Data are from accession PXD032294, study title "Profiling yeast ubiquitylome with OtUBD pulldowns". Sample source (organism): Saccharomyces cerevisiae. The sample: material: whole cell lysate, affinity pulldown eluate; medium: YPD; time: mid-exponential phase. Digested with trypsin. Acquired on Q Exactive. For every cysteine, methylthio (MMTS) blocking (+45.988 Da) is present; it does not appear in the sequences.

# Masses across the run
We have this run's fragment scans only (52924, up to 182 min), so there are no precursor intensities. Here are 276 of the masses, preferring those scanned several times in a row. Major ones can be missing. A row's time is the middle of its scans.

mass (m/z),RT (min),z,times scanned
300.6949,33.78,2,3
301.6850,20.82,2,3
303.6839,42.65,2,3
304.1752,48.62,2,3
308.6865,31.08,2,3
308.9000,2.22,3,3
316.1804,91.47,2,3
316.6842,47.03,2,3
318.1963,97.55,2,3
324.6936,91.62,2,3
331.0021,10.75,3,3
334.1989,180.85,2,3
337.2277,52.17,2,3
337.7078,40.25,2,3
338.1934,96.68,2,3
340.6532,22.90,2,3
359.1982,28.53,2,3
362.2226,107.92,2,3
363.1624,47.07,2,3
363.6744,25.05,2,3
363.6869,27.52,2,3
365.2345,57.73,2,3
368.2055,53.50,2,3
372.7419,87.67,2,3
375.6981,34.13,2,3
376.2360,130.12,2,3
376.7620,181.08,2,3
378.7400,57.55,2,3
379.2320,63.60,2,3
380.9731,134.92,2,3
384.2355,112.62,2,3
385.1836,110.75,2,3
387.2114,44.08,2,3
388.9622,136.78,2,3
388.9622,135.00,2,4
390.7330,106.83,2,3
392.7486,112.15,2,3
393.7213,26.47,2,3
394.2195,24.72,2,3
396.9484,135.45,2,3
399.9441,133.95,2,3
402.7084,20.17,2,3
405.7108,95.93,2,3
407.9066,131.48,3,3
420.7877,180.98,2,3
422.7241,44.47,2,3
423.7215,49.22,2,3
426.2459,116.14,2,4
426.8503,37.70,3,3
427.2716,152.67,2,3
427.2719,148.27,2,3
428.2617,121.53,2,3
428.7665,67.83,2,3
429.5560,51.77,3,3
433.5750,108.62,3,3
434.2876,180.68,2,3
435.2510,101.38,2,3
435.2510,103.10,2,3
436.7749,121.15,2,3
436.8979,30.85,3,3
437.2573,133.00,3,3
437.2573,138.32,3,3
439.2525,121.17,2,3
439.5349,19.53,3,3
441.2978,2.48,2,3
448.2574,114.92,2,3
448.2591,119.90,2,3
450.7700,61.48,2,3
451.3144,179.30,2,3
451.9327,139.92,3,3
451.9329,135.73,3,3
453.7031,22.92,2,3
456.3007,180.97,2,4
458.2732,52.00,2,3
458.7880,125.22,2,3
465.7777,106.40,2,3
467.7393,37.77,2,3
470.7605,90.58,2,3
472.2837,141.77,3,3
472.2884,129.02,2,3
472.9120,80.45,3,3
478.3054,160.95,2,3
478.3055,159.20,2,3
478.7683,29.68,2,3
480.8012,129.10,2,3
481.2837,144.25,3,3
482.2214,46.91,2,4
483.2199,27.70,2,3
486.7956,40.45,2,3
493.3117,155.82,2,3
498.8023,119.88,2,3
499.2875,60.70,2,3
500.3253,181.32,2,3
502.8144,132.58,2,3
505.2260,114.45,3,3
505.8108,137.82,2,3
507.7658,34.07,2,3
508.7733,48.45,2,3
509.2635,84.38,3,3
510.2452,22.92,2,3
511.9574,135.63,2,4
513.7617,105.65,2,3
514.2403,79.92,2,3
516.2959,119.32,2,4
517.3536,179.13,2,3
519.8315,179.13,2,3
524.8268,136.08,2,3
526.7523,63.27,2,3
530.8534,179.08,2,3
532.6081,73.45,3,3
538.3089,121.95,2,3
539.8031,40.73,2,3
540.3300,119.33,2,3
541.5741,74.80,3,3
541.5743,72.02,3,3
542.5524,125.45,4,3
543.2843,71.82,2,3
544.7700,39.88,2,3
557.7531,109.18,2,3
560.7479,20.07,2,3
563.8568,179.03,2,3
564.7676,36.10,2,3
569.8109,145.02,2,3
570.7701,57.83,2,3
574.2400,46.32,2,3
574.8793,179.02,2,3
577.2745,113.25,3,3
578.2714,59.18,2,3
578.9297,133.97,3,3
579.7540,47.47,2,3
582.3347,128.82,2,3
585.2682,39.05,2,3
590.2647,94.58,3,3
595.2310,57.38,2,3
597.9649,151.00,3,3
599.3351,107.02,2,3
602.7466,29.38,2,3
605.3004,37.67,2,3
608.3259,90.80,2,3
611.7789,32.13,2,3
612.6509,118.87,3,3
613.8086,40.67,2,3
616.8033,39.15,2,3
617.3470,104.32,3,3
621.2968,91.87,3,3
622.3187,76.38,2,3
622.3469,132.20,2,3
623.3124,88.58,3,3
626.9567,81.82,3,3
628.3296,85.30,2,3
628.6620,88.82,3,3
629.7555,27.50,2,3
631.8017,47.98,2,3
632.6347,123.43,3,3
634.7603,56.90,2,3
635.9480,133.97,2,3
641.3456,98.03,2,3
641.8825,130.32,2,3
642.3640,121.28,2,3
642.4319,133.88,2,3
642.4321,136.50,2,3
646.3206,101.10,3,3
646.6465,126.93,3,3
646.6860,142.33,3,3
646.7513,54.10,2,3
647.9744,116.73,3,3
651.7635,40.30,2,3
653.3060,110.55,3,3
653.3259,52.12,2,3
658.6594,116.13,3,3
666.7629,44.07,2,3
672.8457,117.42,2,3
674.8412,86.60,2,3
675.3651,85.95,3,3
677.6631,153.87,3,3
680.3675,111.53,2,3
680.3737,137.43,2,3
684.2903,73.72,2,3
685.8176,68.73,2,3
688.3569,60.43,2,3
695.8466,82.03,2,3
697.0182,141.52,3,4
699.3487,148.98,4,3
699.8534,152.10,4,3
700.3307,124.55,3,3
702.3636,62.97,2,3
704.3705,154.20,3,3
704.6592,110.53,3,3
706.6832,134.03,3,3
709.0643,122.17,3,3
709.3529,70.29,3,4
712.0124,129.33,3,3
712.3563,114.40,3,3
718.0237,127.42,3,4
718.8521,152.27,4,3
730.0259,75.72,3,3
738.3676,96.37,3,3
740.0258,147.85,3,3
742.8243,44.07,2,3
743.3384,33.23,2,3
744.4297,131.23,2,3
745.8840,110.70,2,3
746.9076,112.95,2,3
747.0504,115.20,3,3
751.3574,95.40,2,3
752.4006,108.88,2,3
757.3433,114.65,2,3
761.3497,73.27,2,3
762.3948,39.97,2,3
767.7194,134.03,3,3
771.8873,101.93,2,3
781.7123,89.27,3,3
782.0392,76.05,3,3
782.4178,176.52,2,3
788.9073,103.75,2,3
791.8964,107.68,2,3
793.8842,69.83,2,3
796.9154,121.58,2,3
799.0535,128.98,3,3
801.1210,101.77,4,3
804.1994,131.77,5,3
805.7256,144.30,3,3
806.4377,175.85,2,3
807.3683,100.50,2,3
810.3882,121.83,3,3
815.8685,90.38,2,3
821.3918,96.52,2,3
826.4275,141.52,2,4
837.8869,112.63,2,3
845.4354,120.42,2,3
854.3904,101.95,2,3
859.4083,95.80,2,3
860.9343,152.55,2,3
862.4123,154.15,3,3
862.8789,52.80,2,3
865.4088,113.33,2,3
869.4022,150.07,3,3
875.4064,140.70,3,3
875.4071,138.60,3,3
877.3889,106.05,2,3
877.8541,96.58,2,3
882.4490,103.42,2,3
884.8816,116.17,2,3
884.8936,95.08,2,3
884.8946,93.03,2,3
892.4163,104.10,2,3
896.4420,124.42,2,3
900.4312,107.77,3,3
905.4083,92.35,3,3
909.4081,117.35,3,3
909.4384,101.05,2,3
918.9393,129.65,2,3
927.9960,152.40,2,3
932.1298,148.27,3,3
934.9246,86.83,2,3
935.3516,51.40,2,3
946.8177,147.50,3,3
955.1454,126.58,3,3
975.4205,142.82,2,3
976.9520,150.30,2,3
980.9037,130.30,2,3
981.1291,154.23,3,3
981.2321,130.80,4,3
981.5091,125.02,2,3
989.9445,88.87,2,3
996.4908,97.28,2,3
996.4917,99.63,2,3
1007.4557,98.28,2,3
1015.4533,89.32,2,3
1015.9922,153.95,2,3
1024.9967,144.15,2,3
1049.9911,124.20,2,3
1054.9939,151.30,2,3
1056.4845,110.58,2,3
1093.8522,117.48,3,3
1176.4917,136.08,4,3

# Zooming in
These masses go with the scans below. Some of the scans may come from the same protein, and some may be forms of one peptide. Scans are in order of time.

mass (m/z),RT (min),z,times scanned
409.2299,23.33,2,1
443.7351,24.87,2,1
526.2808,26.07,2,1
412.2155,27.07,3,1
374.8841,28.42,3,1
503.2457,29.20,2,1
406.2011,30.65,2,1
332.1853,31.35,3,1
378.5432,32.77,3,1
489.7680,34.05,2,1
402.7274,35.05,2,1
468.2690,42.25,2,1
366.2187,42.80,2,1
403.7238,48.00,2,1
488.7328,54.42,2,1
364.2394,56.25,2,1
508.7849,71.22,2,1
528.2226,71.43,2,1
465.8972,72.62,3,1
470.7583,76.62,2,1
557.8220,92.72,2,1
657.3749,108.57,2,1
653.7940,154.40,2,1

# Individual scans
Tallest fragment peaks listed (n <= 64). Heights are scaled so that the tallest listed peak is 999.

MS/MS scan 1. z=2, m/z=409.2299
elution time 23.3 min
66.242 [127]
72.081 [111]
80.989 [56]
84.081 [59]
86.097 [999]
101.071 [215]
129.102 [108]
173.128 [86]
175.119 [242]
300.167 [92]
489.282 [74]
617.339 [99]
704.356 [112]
Putative peptide: LSQSVQR (strong)
From: Protein BFR2 (BFR2, Q06631)
Peak annotations:
72.081 V immonium
86.097 L/I immonium
101.071 Q immonium
173.128 a2+
175.119 y1+
300.167 y5-H2O++
489.282 y4+
617.339 y5+
704.356 y6+

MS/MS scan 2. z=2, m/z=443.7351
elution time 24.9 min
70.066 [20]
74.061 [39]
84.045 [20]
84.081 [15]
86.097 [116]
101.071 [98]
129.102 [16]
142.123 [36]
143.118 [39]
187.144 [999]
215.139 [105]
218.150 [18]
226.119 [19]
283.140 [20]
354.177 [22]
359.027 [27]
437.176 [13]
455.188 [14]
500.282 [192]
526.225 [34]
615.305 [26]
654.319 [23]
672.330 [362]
Putative peptide: TIGDGPQAK (very strong)
From: Peptidyl-prolyl cis-trans isomerase (FPR3, P38911)
Peak annotations:
70.066 P immonium
74.061 a1+
84.045 Q-NH3 immonium
84.081 K-NH3 immonium
86.097 L/I immonium
101.071 Q immonium
129.102 y1-H2O+
187.144 a2+
215.139 b2+
218.150 y2+
226.119 internal PQ
283.140 internal GPQ
354.177 internal GPQA
500.282 y5+
615.305 y6+
654.319 y7-H2O+
672.330 y7+

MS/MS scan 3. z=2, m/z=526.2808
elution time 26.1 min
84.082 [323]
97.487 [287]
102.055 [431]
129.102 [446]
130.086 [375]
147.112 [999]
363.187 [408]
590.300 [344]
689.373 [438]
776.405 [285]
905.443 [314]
Putative peptide: RQAYAVSEK (very strong)
From: Large ribosomal subunit protein uL4A (RPL4A, P10664) (or a close relative)
Peak annotations:
84.082 K-NH3 immonium
102.055 E immonium
129.102 y1-H2O+
130.086 y1-NH3+
147.112 y1+
363.187 y3+
590.300 b5+
689.373 b6+
776.405 b7+
905.443 b8+

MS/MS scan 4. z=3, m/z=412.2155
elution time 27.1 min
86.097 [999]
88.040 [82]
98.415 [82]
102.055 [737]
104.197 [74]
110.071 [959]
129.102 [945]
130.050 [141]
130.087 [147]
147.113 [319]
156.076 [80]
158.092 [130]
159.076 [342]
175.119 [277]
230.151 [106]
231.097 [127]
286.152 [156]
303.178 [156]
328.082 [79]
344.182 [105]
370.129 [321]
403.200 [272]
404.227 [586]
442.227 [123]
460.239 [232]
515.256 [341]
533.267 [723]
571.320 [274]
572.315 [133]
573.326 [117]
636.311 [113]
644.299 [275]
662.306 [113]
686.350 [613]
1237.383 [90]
Putative peptide: TKTELEETQR (very strong)
From: Oxysterol-binding protein homolog 4 (KES1, P35844)
Peak annotations:
86.097 L/I immonium
102.055 E immonium
158.092 y1-NH3+
175.119 y1+
230.151 b2+
231.097 internal TE
286.152 y2-NH3+
303.178 y2+
344.182 internal TEL
404.227 y3+
442.227 b4-H2O+
460.239 b4+
515.256 y4-H2O+
533.267 y4+
573.326 b5+
644.299 y5-H2O+
662.306 y5+

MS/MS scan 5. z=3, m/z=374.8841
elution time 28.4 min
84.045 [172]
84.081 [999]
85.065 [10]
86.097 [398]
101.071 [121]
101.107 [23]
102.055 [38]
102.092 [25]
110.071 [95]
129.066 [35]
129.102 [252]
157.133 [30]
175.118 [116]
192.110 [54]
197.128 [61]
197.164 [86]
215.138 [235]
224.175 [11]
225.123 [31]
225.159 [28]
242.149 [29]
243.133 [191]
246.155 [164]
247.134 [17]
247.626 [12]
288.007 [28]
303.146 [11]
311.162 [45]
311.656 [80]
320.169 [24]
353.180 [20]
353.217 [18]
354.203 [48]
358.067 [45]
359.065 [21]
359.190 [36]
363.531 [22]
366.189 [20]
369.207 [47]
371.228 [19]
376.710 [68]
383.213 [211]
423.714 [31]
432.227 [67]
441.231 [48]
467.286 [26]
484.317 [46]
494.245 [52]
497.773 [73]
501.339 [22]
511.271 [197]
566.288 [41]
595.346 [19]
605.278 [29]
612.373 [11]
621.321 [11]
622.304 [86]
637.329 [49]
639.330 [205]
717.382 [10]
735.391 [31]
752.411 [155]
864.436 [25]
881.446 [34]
Putative peptide: KLEIQQHAR (very strong)
From: Large ribosomal subunit protein eL43A (RPL43A, P0CX25)
Peak annotations:
84.045 E-H2O immonium
84.081 K-NH3 immonium
86.097 L/I immonium
101.071 Q immonium
101.107 a1+
102.055 E immonium
110.071 H immonium
175.118 y1+
192.110 y3++
215.138 internal LE-CO
224.175 b2-H2O+
225.123 internal LE-H2O
225.159 b2-NH3+
242.149 internal IQ
243.133 internal LE
246.155 y2+
247.626 y4-NH3++
311.656 y5-NH3++
320.169 y5++
353.217 b3-H2O+
354.203 b3-NH3+
366.189 y3-NH3+
369.207 prec-NH3+++
371.228 b3+
376.710 y6++
383.213 y3+
432.227 y7-H2O++
441.231 y7++
467.286 b4-NH3+
494.245 y4-NH3+
497.773 y8++
511.271 y4+
595.346 b5-NH3+
612.373 b5+
622.304 y5-NH3+
639.330 y5+
735.391 y6-NH3+
752.411 y6+
864.436 y7-NH3+

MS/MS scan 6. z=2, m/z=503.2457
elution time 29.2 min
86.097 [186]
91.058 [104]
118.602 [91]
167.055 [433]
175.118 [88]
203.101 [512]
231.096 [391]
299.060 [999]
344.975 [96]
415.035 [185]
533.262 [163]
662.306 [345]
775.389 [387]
Compared with scan 4, this peptide measures about 229.15 Da lighter. Shared peaks include that scan's y1+, y4+ and y5+. Shifted by that mass: that scan's b4+ to 231.096 (b2+ here).
Putative peptide: TELEETQR (very strong)
From: Oxysterol-binding protein homolog 4 (KES1, P35844)
Peak annotations:
86.097 L/I immonium
175.118 y1+
203.101 a2+
231.096 b2+
533.262 y4+
662.306 y5+
775.389 y6+

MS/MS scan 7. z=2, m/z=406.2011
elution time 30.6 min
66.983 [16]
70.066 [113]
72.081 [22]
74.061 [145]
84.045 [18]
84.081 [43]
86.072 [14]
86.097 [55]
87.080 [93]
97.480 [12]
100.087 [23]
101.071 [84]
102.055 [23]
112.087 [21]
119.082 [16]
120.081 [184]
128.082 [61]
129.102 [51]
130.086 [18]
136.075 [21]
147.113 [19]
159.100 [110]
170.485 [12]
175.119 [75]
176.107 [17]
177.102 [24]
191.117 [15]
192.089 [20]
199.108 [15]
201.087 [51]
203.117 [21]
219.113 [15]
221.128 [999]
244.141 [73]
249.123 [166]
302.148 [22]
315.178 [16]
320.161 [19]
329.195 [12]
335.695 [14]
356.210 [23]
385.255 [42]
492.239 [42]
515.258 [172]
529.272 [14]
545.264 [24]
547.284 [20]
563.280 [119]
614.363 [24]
Putative peptide: TFTGTER (weak)
From: Periodic tryptophan protein 2 (PWP2, P25635), if the peptide is right
Peak annotations:
74.061 a1+
84.045 E-H2O immonium
102.055 E immonium
112.087 R-NH3 immonium
120.081 F immonium
175.119 y1+
221.128 a2+
249.123 b2+
545.264 y5-H2O+
563.280 y5+

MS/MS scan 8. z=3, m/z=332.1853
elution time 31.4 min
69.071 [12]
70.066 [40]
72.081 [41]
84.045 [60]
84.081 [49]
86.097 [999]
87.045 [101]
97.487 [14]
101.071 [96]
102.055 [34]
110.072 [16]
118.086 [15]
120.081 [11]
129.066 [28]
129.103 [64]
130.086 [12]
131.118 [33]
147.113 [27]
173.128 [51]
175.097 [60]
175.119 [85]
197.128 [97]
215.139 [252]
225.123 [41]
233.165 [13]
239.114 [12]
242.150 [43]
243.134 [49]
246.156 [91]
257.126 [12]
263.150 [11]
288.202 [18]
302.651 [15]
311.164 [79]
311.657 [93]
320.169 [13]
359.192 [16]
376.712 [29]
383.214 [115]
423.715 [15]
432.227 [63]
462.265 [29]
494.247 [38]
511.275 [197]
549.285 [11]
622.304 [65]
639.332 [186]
Relative to scan 5, this peptide measures about 128.10 Da lighter. The peaks in common include that scan's y1+, y2+, y3+, y4+, y5+, y5++ and y6++. Moved by the same mass: that scan's b3+ to 243.134 (b2+ here).
Putative peptide: LEIQQHAR (very strong)
From: Large ribosomal subunit protein eL43A (RPL43A, P0CX25)
Peak annotations:
84.045 E-H2O immonium
86.097 L/I immonium
101.071 Q immonium
102.055 E immonium
110.072 H immonium
175.119 y1+
215.139 a2+
225.123 b2-H2O+
242.150 internal IQ
243.134 b2+
246.156 y2+
257.126 internal QQ
311.657 y5-NH3++
320.169 y5++
376.712 y6++
383.214 y3+
432.227 y7-H2O++
494.247 y4-NH3+
511.275 y4+
622.304 y5-NH3+
639.332 y5+

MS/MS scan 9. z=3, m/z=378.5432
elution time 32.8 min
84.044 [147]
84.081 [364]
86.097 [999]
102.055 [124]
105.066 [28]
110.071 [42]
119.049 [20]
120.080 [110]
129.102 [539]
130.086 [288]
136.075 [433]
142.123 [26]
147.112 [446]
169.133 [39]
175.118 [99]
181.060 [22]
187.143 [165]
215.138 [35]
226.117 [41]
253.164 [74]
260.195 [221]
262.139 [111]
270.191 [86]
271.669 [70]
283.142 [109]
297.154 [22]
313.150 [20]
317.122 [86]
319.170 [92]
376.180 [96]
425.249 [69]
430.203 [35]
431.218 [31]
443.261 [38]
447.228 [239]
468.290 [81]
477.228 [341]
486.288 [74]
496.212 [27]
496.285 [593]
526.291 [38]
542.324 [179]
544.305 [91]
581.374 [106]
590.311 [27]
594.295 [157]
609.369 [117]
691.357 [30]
Putative peptide: SNKITITNDK (very strong)
From: Heat shock protein SSA2 (SSA2, P10592) (or a close relative)
Peak annotations:
84.081 K-NH3 immonium
86.097 L/I immonium
129.102 y1-H2O+
130.086 y1-NH3+
147.112 y1+
262.139 y2+
313.150 b3-NH3+
376.180 y3+
425.249 b4-H2O+
443.261 b4+
477.228 y4+
526.291 b5-H2O+
544.305 b5+
590.311 y5+
691.357 y6+

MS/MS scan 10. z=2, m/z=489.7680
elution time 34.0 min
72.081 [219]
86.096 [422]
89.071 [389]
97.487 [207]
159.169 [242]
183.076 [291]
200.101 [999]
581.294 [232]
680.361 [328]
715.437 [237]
Putative peptide: AQVVTM[Oxidation]SVK (strong)
From: DNA-directed RNA polymerase III subunit RPC5 (RPC37, P36121)
Peak annotations:
72.081 V immonium
183.076 b2-NH3+
200.101 b2+
581.294 y5+
680.361 y6+
715.437 y7-CH4SO+

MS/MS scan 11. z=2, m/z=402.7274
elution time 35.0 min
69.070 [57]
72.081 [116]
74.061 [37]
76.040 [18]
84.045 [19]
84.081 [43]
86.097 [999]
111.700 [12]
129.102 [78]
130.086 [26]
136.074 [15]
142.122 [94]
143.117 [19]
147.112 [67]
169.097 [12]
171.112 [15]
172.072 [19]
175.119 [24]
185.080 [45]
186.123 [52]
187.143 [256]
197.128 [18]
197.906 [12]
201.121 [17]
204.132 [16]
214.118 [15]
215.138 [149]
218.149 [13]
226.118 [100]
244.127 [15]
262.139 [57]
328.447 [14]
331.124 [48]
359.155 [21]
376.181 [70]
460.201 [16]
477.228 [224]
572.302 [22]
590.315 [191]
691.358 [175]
Against scan 9, this peptide measures about 329.17 Da lighter. The peaks in common include that scan's y1+, y2+, y3+, y4+, y5+ and y6+. Shifted by that mass: that scan's b5+ to 215.138 (b2+ here).
Putative peptide: ITITNDK (very strong)
From: Heat shock protein SSA2 (SSA2, P10592) (or a close relative)
Peak annotations:
74.061 T immonium
84.081 K-NH3 immonium
86.097 L/I immonium
129.102 y1-H2O+
130.086 y1-NH3+
147.112 y1+
187.143 a2+
197.128 b2-H2O+
215.138 b2+
244.127 y2-H2O+
262.139 y2+
331.124 internal TND
359.155 y3-NH3+
376.181 y3+
460.201 y4-NH3+
477.228 y4+
572.302 y5-H2O+
590.315 y5+
691.358 y6+

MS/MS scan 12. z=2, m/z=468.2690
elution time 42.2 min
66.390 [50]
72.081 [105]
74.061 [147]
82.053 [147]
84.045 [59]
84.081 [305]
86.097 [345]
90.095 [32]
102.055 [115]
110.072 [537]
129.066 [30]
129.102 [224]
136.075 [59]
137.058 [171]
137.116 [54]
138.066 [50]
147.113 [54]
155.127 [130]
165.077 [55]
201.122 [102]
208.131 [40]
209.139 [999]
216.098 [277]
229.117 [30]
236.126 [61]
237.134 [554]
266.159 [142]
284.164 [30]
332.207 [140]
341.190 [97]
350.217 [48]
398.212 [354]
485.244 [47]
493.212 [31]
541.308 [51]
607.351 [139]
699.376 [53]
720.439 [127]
Putative peptide: TNLGGAFKK (strong)
From: Eukaryotic translation initiation factor 3 subunit J (HCR1, Q05775)
Peak annotations:
74.061 a1+
84.081 K-NH3 immonium
86.097 L/I immonium
129.102 y1-H2O+
147.113 y1+
216.098 b2+
607.351 y6+
720.439 y7+

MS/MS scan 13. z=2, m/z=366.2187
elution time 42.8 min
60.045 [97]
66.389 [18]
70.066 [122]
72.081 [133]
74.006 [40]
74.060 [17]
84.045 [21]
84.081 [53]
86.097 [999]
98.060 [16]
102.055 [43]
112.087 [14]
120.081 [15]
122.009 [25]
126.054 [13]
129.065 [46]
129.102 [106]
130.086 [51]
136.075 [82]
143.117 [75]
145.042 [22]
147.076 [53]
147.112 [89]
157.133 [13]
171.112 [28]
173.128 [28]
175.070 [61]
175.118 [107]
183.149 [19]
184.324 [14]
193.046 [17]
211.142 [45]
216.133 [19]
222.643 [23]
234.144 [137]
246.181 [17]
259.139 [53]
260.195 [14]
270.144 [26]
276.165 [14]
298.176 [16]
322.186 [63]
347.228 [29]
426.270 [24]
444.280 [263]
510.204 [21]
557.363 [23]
Putative peptide: SSIPLSK (very strong)
From: Nucleolar protein 13 (NOP13, P53883)
Peak annotations:
60.045 a1+
70.066 P immonium
84.081 K-NH3 immonium
86.097 L/I immonium
129.102 y1-H2O+
130.086 y1-NH3+
147.076 a2+
147.112 y1+
175.070 b2+
183.149 internal IP-CO
211.142 internal IP
216.133 y2-H2O+
222.643 y4++
234.144 y2+
270.144 b3-H2O+
298.176 internal SIP
347.228 y3+
426.270 y4-H2O+
444.280 y4+
557.363 y5+

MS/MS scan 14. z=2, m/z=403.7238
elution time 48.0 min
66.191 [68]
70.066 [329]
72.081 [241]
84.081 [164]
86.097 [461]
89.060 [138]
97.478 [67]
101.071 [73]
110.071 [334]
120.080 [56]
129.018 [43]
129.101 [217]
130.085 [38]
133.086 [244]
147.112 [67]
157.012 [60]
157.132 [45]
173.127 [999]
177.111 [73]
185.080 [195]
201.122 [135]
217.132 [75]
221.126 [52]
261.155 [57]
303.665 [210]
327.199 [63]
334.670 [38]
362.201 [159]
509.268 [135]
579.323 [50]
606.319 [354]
Putative peptide: TVPFTNK (very strong)
From: Glutamine--tRNA ligase (GLN4, P13188)
Peak annotations:
70.066 P immonium
72.081 V immonium
84.081 K-NH3 immonium
120.080 F immonium
129.101 y1-H2O+
130.085 y1-NH3+
147.112 y1+
173.127 a2+
201.122 b2+
261.155 y2+
303.665 y5++
362.201 y3+
509.268 y4+
606.319 y5+

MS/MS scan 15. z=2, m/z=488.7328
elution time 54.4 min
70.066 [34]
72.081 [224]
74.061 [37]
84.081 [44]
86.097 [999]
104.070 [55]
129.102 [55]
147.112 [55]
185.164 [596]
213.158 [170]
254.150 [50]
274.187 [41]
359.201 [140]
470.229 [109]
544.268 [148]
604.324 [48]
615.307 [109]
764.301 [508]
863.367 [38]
Putative peptide: IVCAGPNEK (very strong)
From: Glutathione reductase (GLR1, P41921)
Peak annotations:
70.066 P immonium
72.081 V immonium
84.081 K-NH3 immonium
86.097 L/I immonium
129.102 y1-H2O+
147.112 y1+
185.164 a2+
213.158 b2+
544.268 y5+
615.307 y6+
764.301 y7+
863.367 y8+

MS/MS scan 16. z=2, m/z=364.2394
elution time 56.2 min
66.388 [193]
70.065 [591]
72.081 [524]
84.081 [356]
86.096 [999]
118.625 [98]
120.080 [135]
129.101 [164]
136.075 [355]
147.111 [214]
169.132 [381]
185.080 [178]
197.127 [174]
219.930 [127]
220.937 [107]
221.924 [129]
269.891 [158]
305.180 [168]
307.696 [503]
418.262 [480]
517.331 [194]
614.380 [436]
Putative peptide: LPVIASK (very strong)
From: Citrate synthase, mitochondrial (CIT1, P00890)
Peak annotations:
70.065 P immonium
72.081 V immonium
84.081 K-NH3 immonium
86.096 L/I immonium
129.101 y1-H2O+
147.111 y1+
169.132 internal PV-CO
197.127 internal PV
305.180 y3+
307.696 y6++
418.262 y4+
517.331 y5+
614.380 y6+

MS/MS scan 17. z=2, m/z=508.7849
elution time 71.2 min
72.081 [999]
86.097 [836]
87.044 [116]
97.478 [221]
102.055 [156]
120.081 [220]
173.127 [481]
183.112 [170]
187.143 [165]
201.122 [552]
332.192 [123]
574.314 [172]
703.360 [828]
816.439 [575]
Putative peptide: VTLEELNAK (very strong)
From: Nucleolar protein 13 (NOP13, P53883)
Peak annotations:
72.081 V immonium
86.097 L/I immonium
102.055 E immonium
173.127 a2+
183.112 b2-H2O+
201.122 b2+
332.192 y3+
574.314 y5+
703.360 y6+
816.439 y7+

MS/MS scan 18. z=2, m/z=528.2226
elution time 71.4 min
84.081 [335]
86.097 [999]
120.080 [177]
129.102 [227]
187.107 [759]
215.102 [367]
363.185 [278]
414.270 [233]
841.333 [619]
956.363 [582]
Putative peptide: VDCSELSEK (strong)
From: Heat shock protein 104 (HSP104, P31539)
Peak annotations:
84.081 K-NH3 immonium
86.097 L/I immonium
129.102 y1-H2O+
187.107 a2+
215.102 b2+
363.185 y3+
841.333 y7+
956.363 y8+

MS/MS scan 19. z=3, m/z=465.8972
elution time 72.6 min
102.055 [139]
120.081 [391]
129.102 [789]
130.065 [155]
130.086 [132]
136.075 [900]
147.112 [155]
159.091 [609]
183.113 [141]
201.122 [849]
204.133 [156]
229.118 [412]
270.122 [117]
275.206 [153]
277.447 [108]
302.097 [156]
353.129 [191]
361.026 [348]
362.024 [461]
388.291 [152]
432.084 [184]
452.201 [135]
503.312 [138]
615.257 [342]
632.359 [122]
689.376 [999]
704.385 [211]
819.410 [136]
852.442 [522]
Putative peptide: VEEWYGEDLKK (very strong)
From: D-arabinono-1,4-lactone oxidase (ALO1, P54783)
Peak annotations:
102.055 E immonium
129.102 y1-H2O+
130.086 y1-NH3+
136.075 Y immonium
147.112 y1+
159.091 W immonium
201.122 a2+
229.118 b2+
275.206 y2+
302.097 internal GED
388.291 y3+
503.312 y4+
632.359 y5+
689.376 y6+
852.442 y7+

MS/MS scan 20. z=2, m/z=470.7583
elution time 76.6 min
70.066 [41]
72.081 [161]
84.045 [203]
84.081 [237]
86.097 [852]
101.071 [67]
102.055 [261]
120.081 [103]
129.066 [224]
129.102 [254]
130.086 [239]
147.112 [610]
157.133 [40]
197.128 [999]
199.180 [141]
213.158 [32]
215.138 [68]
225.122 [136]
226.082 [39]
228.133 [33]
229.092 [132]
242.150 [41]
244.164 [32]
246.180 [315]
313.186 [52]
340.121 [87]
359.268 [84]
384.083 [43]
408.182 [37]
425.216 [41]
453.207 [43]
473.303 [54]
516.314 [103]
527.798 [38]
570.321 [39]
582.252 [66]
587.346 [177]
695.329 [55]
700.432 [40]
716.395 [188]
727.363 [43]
Putative peptide: [Gln->pyro-Glu]-QIENNIVK (very strong)
From: Nuclear and cytoplasmic polyadenylated RNA-binding protein PUB1 (PUB1, P32588)
Peak annotations:
72.081 V immonium
84.045 a1+
84.081 K-NH3 immonium
86.097 L/I immonium
101.071 Q immonium
102.055 E immonium
129.102 y1-H2O+
130.086 y1-NH3+
147.112 y1+
197.128 a2+
213.158 internal IV
225.122 b2+
228.133 internal NI
229.092 internal NN
246.180 y2+
359.268 y3+
473.303 y4+
570.321 y5-NH3+
582.252 b5+
587.346 y5+
695.329 b6+
716.395 y6+

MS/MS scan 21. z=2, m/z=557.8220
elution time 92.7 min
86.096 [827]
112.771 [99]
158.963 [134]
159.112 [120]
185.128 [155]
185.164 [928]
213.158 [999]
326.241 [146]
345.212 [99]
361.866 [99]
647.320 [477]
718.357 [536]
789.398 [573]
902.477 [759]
Putative peptide: LVLAAGTWQR (strong)
From: Elongation factor 3A (YEF3, P16521)
Peak annotations:
86.096 L/I immonium
185.128 internal LA
185.164 a2+
213.158 b2+
326.241 b3+
647.320 y5+
718.357 y6+
789.398 y7+
902.477 y8+

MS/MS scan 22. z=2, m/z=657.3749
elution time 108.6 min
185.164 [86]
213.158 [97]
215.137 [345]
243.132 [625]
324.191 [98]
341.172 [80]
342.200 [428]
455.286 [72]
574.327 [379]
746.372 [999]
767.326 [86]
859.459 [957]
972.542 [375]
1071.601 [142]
Putative peptide: ELVILGDSNVVR (strong)
From: Polyphosphatase (PPX1, P38698)
Peak annotations:
185.164 internal LV-CO
213.158 internal LV
215.137 a2+
243.132 b2+
324.191 b3-H2O+
342.200 b3+
455.286 b4+
574.327 y5+
746.372 y7+
859.459 y8+
972.542 y9+
1071.601 y10+

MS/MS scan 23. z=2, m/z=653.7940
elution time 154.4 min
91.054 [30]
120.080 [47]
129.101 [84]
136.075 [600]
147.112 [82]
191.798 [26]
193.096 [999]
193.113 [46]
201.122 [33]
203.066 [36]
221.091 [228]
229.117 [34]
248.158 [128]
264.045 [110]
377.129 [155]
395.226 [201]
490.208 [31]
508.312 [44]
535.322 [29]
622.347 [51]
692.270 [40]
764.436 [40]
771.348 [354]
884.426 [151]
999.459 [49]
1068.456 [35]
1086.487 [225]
Putative peptide: GYSDICNIFTK (very strong)
From: Acid phosphatase PHO12 (PHO12, P38693) (or a close relative)
Peak annotations:
120.080 F immonium
129.101 y1-H2O+
136.075 Y immonium
147.112 y1+
193.096 a2+
201.122 internal DI-CO
203.066 internal SD
221.091 b2+
229.117 internal DI
248.158 y2+
264.045 internal CN
377.129 internal ICN
395.226 y3+
490.208 internal ICNI
508.312 y4+
622.347 y5+
771.348 y6+
884.426 y7+
999.459 y8+
1086.487 y9+

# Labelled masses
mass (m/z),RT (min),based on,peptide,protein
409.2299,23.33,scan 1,LSQSVQR,BFR2
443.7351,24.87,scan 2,TIGDGPQAK,FPR3
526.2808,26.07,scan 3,RQAYAVSEK,RPL4A (or a close relative)
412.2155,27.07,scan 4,TKTELEETQR,KES1
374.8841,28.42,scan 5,KLEIQQHAR,RPL43A
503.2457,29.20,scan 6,TELEETQR,KES1
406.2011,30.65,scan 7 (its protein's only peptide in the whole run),TFTGTER (only a guess),"PWP2, if the peptide is right (rests on one peptide)"
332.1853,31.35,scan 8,LEIQQHAR,RPL43A
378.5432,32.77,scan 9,SNKITITNDK,SSA2 (or a close relative)
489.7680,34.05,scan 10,AQVVTM[Oxidation]SVK,RPC37
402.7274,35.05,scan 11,ITITNDK,SSA2 (or a close relative)
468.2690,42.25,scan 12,TNLGGAFKK,HCR1
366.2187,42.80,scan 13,SSIPLSK,NOP13
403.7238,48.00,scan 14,TVPFTNK,GLN4
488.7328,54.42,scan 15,IVCAGPNEK,GLR1
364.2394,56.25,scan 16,LPVIASK,CIT1
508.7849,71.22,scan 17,VTLEELNAK,NOP13
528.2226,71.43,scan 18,VDCSELSEK,HSP104
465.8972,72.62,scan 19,VEEWYGEDLKK,ALO1
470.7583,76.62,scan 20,[Gln->pyro-Glu]-QIENNIVK,PUB1
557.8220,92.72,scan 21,LVLAAGTWQR,YEF3
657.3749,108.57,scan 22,ELVILGDSNVVR,PPX1
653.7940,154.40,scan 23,GYSDICNIFTK,PHO12 (or a close relative)

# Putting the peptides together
- Scans 4 and 6: 2 peptides of Oxysterol-binding protein homolog 4 (KES1, P35844). These scans cover residues 335-344 of its 434 residues.
- Scans 5 and 8: 2 peptides of Large ribosomal subunit protein eL43A (RPL43A, P0CX25). These scans cover residues 28-36 of its 92 residues.
- Scans 9 and 11: 2 peptides of Heat shock protein SSA2 (SSA2, P10592). These scans cover residues 495-504 of its 639 residues. Each could also come from a close relative.
- Scans 13 and 17: 2 peptides of Nucleolar protein 13 (NOP13, P53883). These scans cover residues 44-50 and 61-69 of its 403 residues.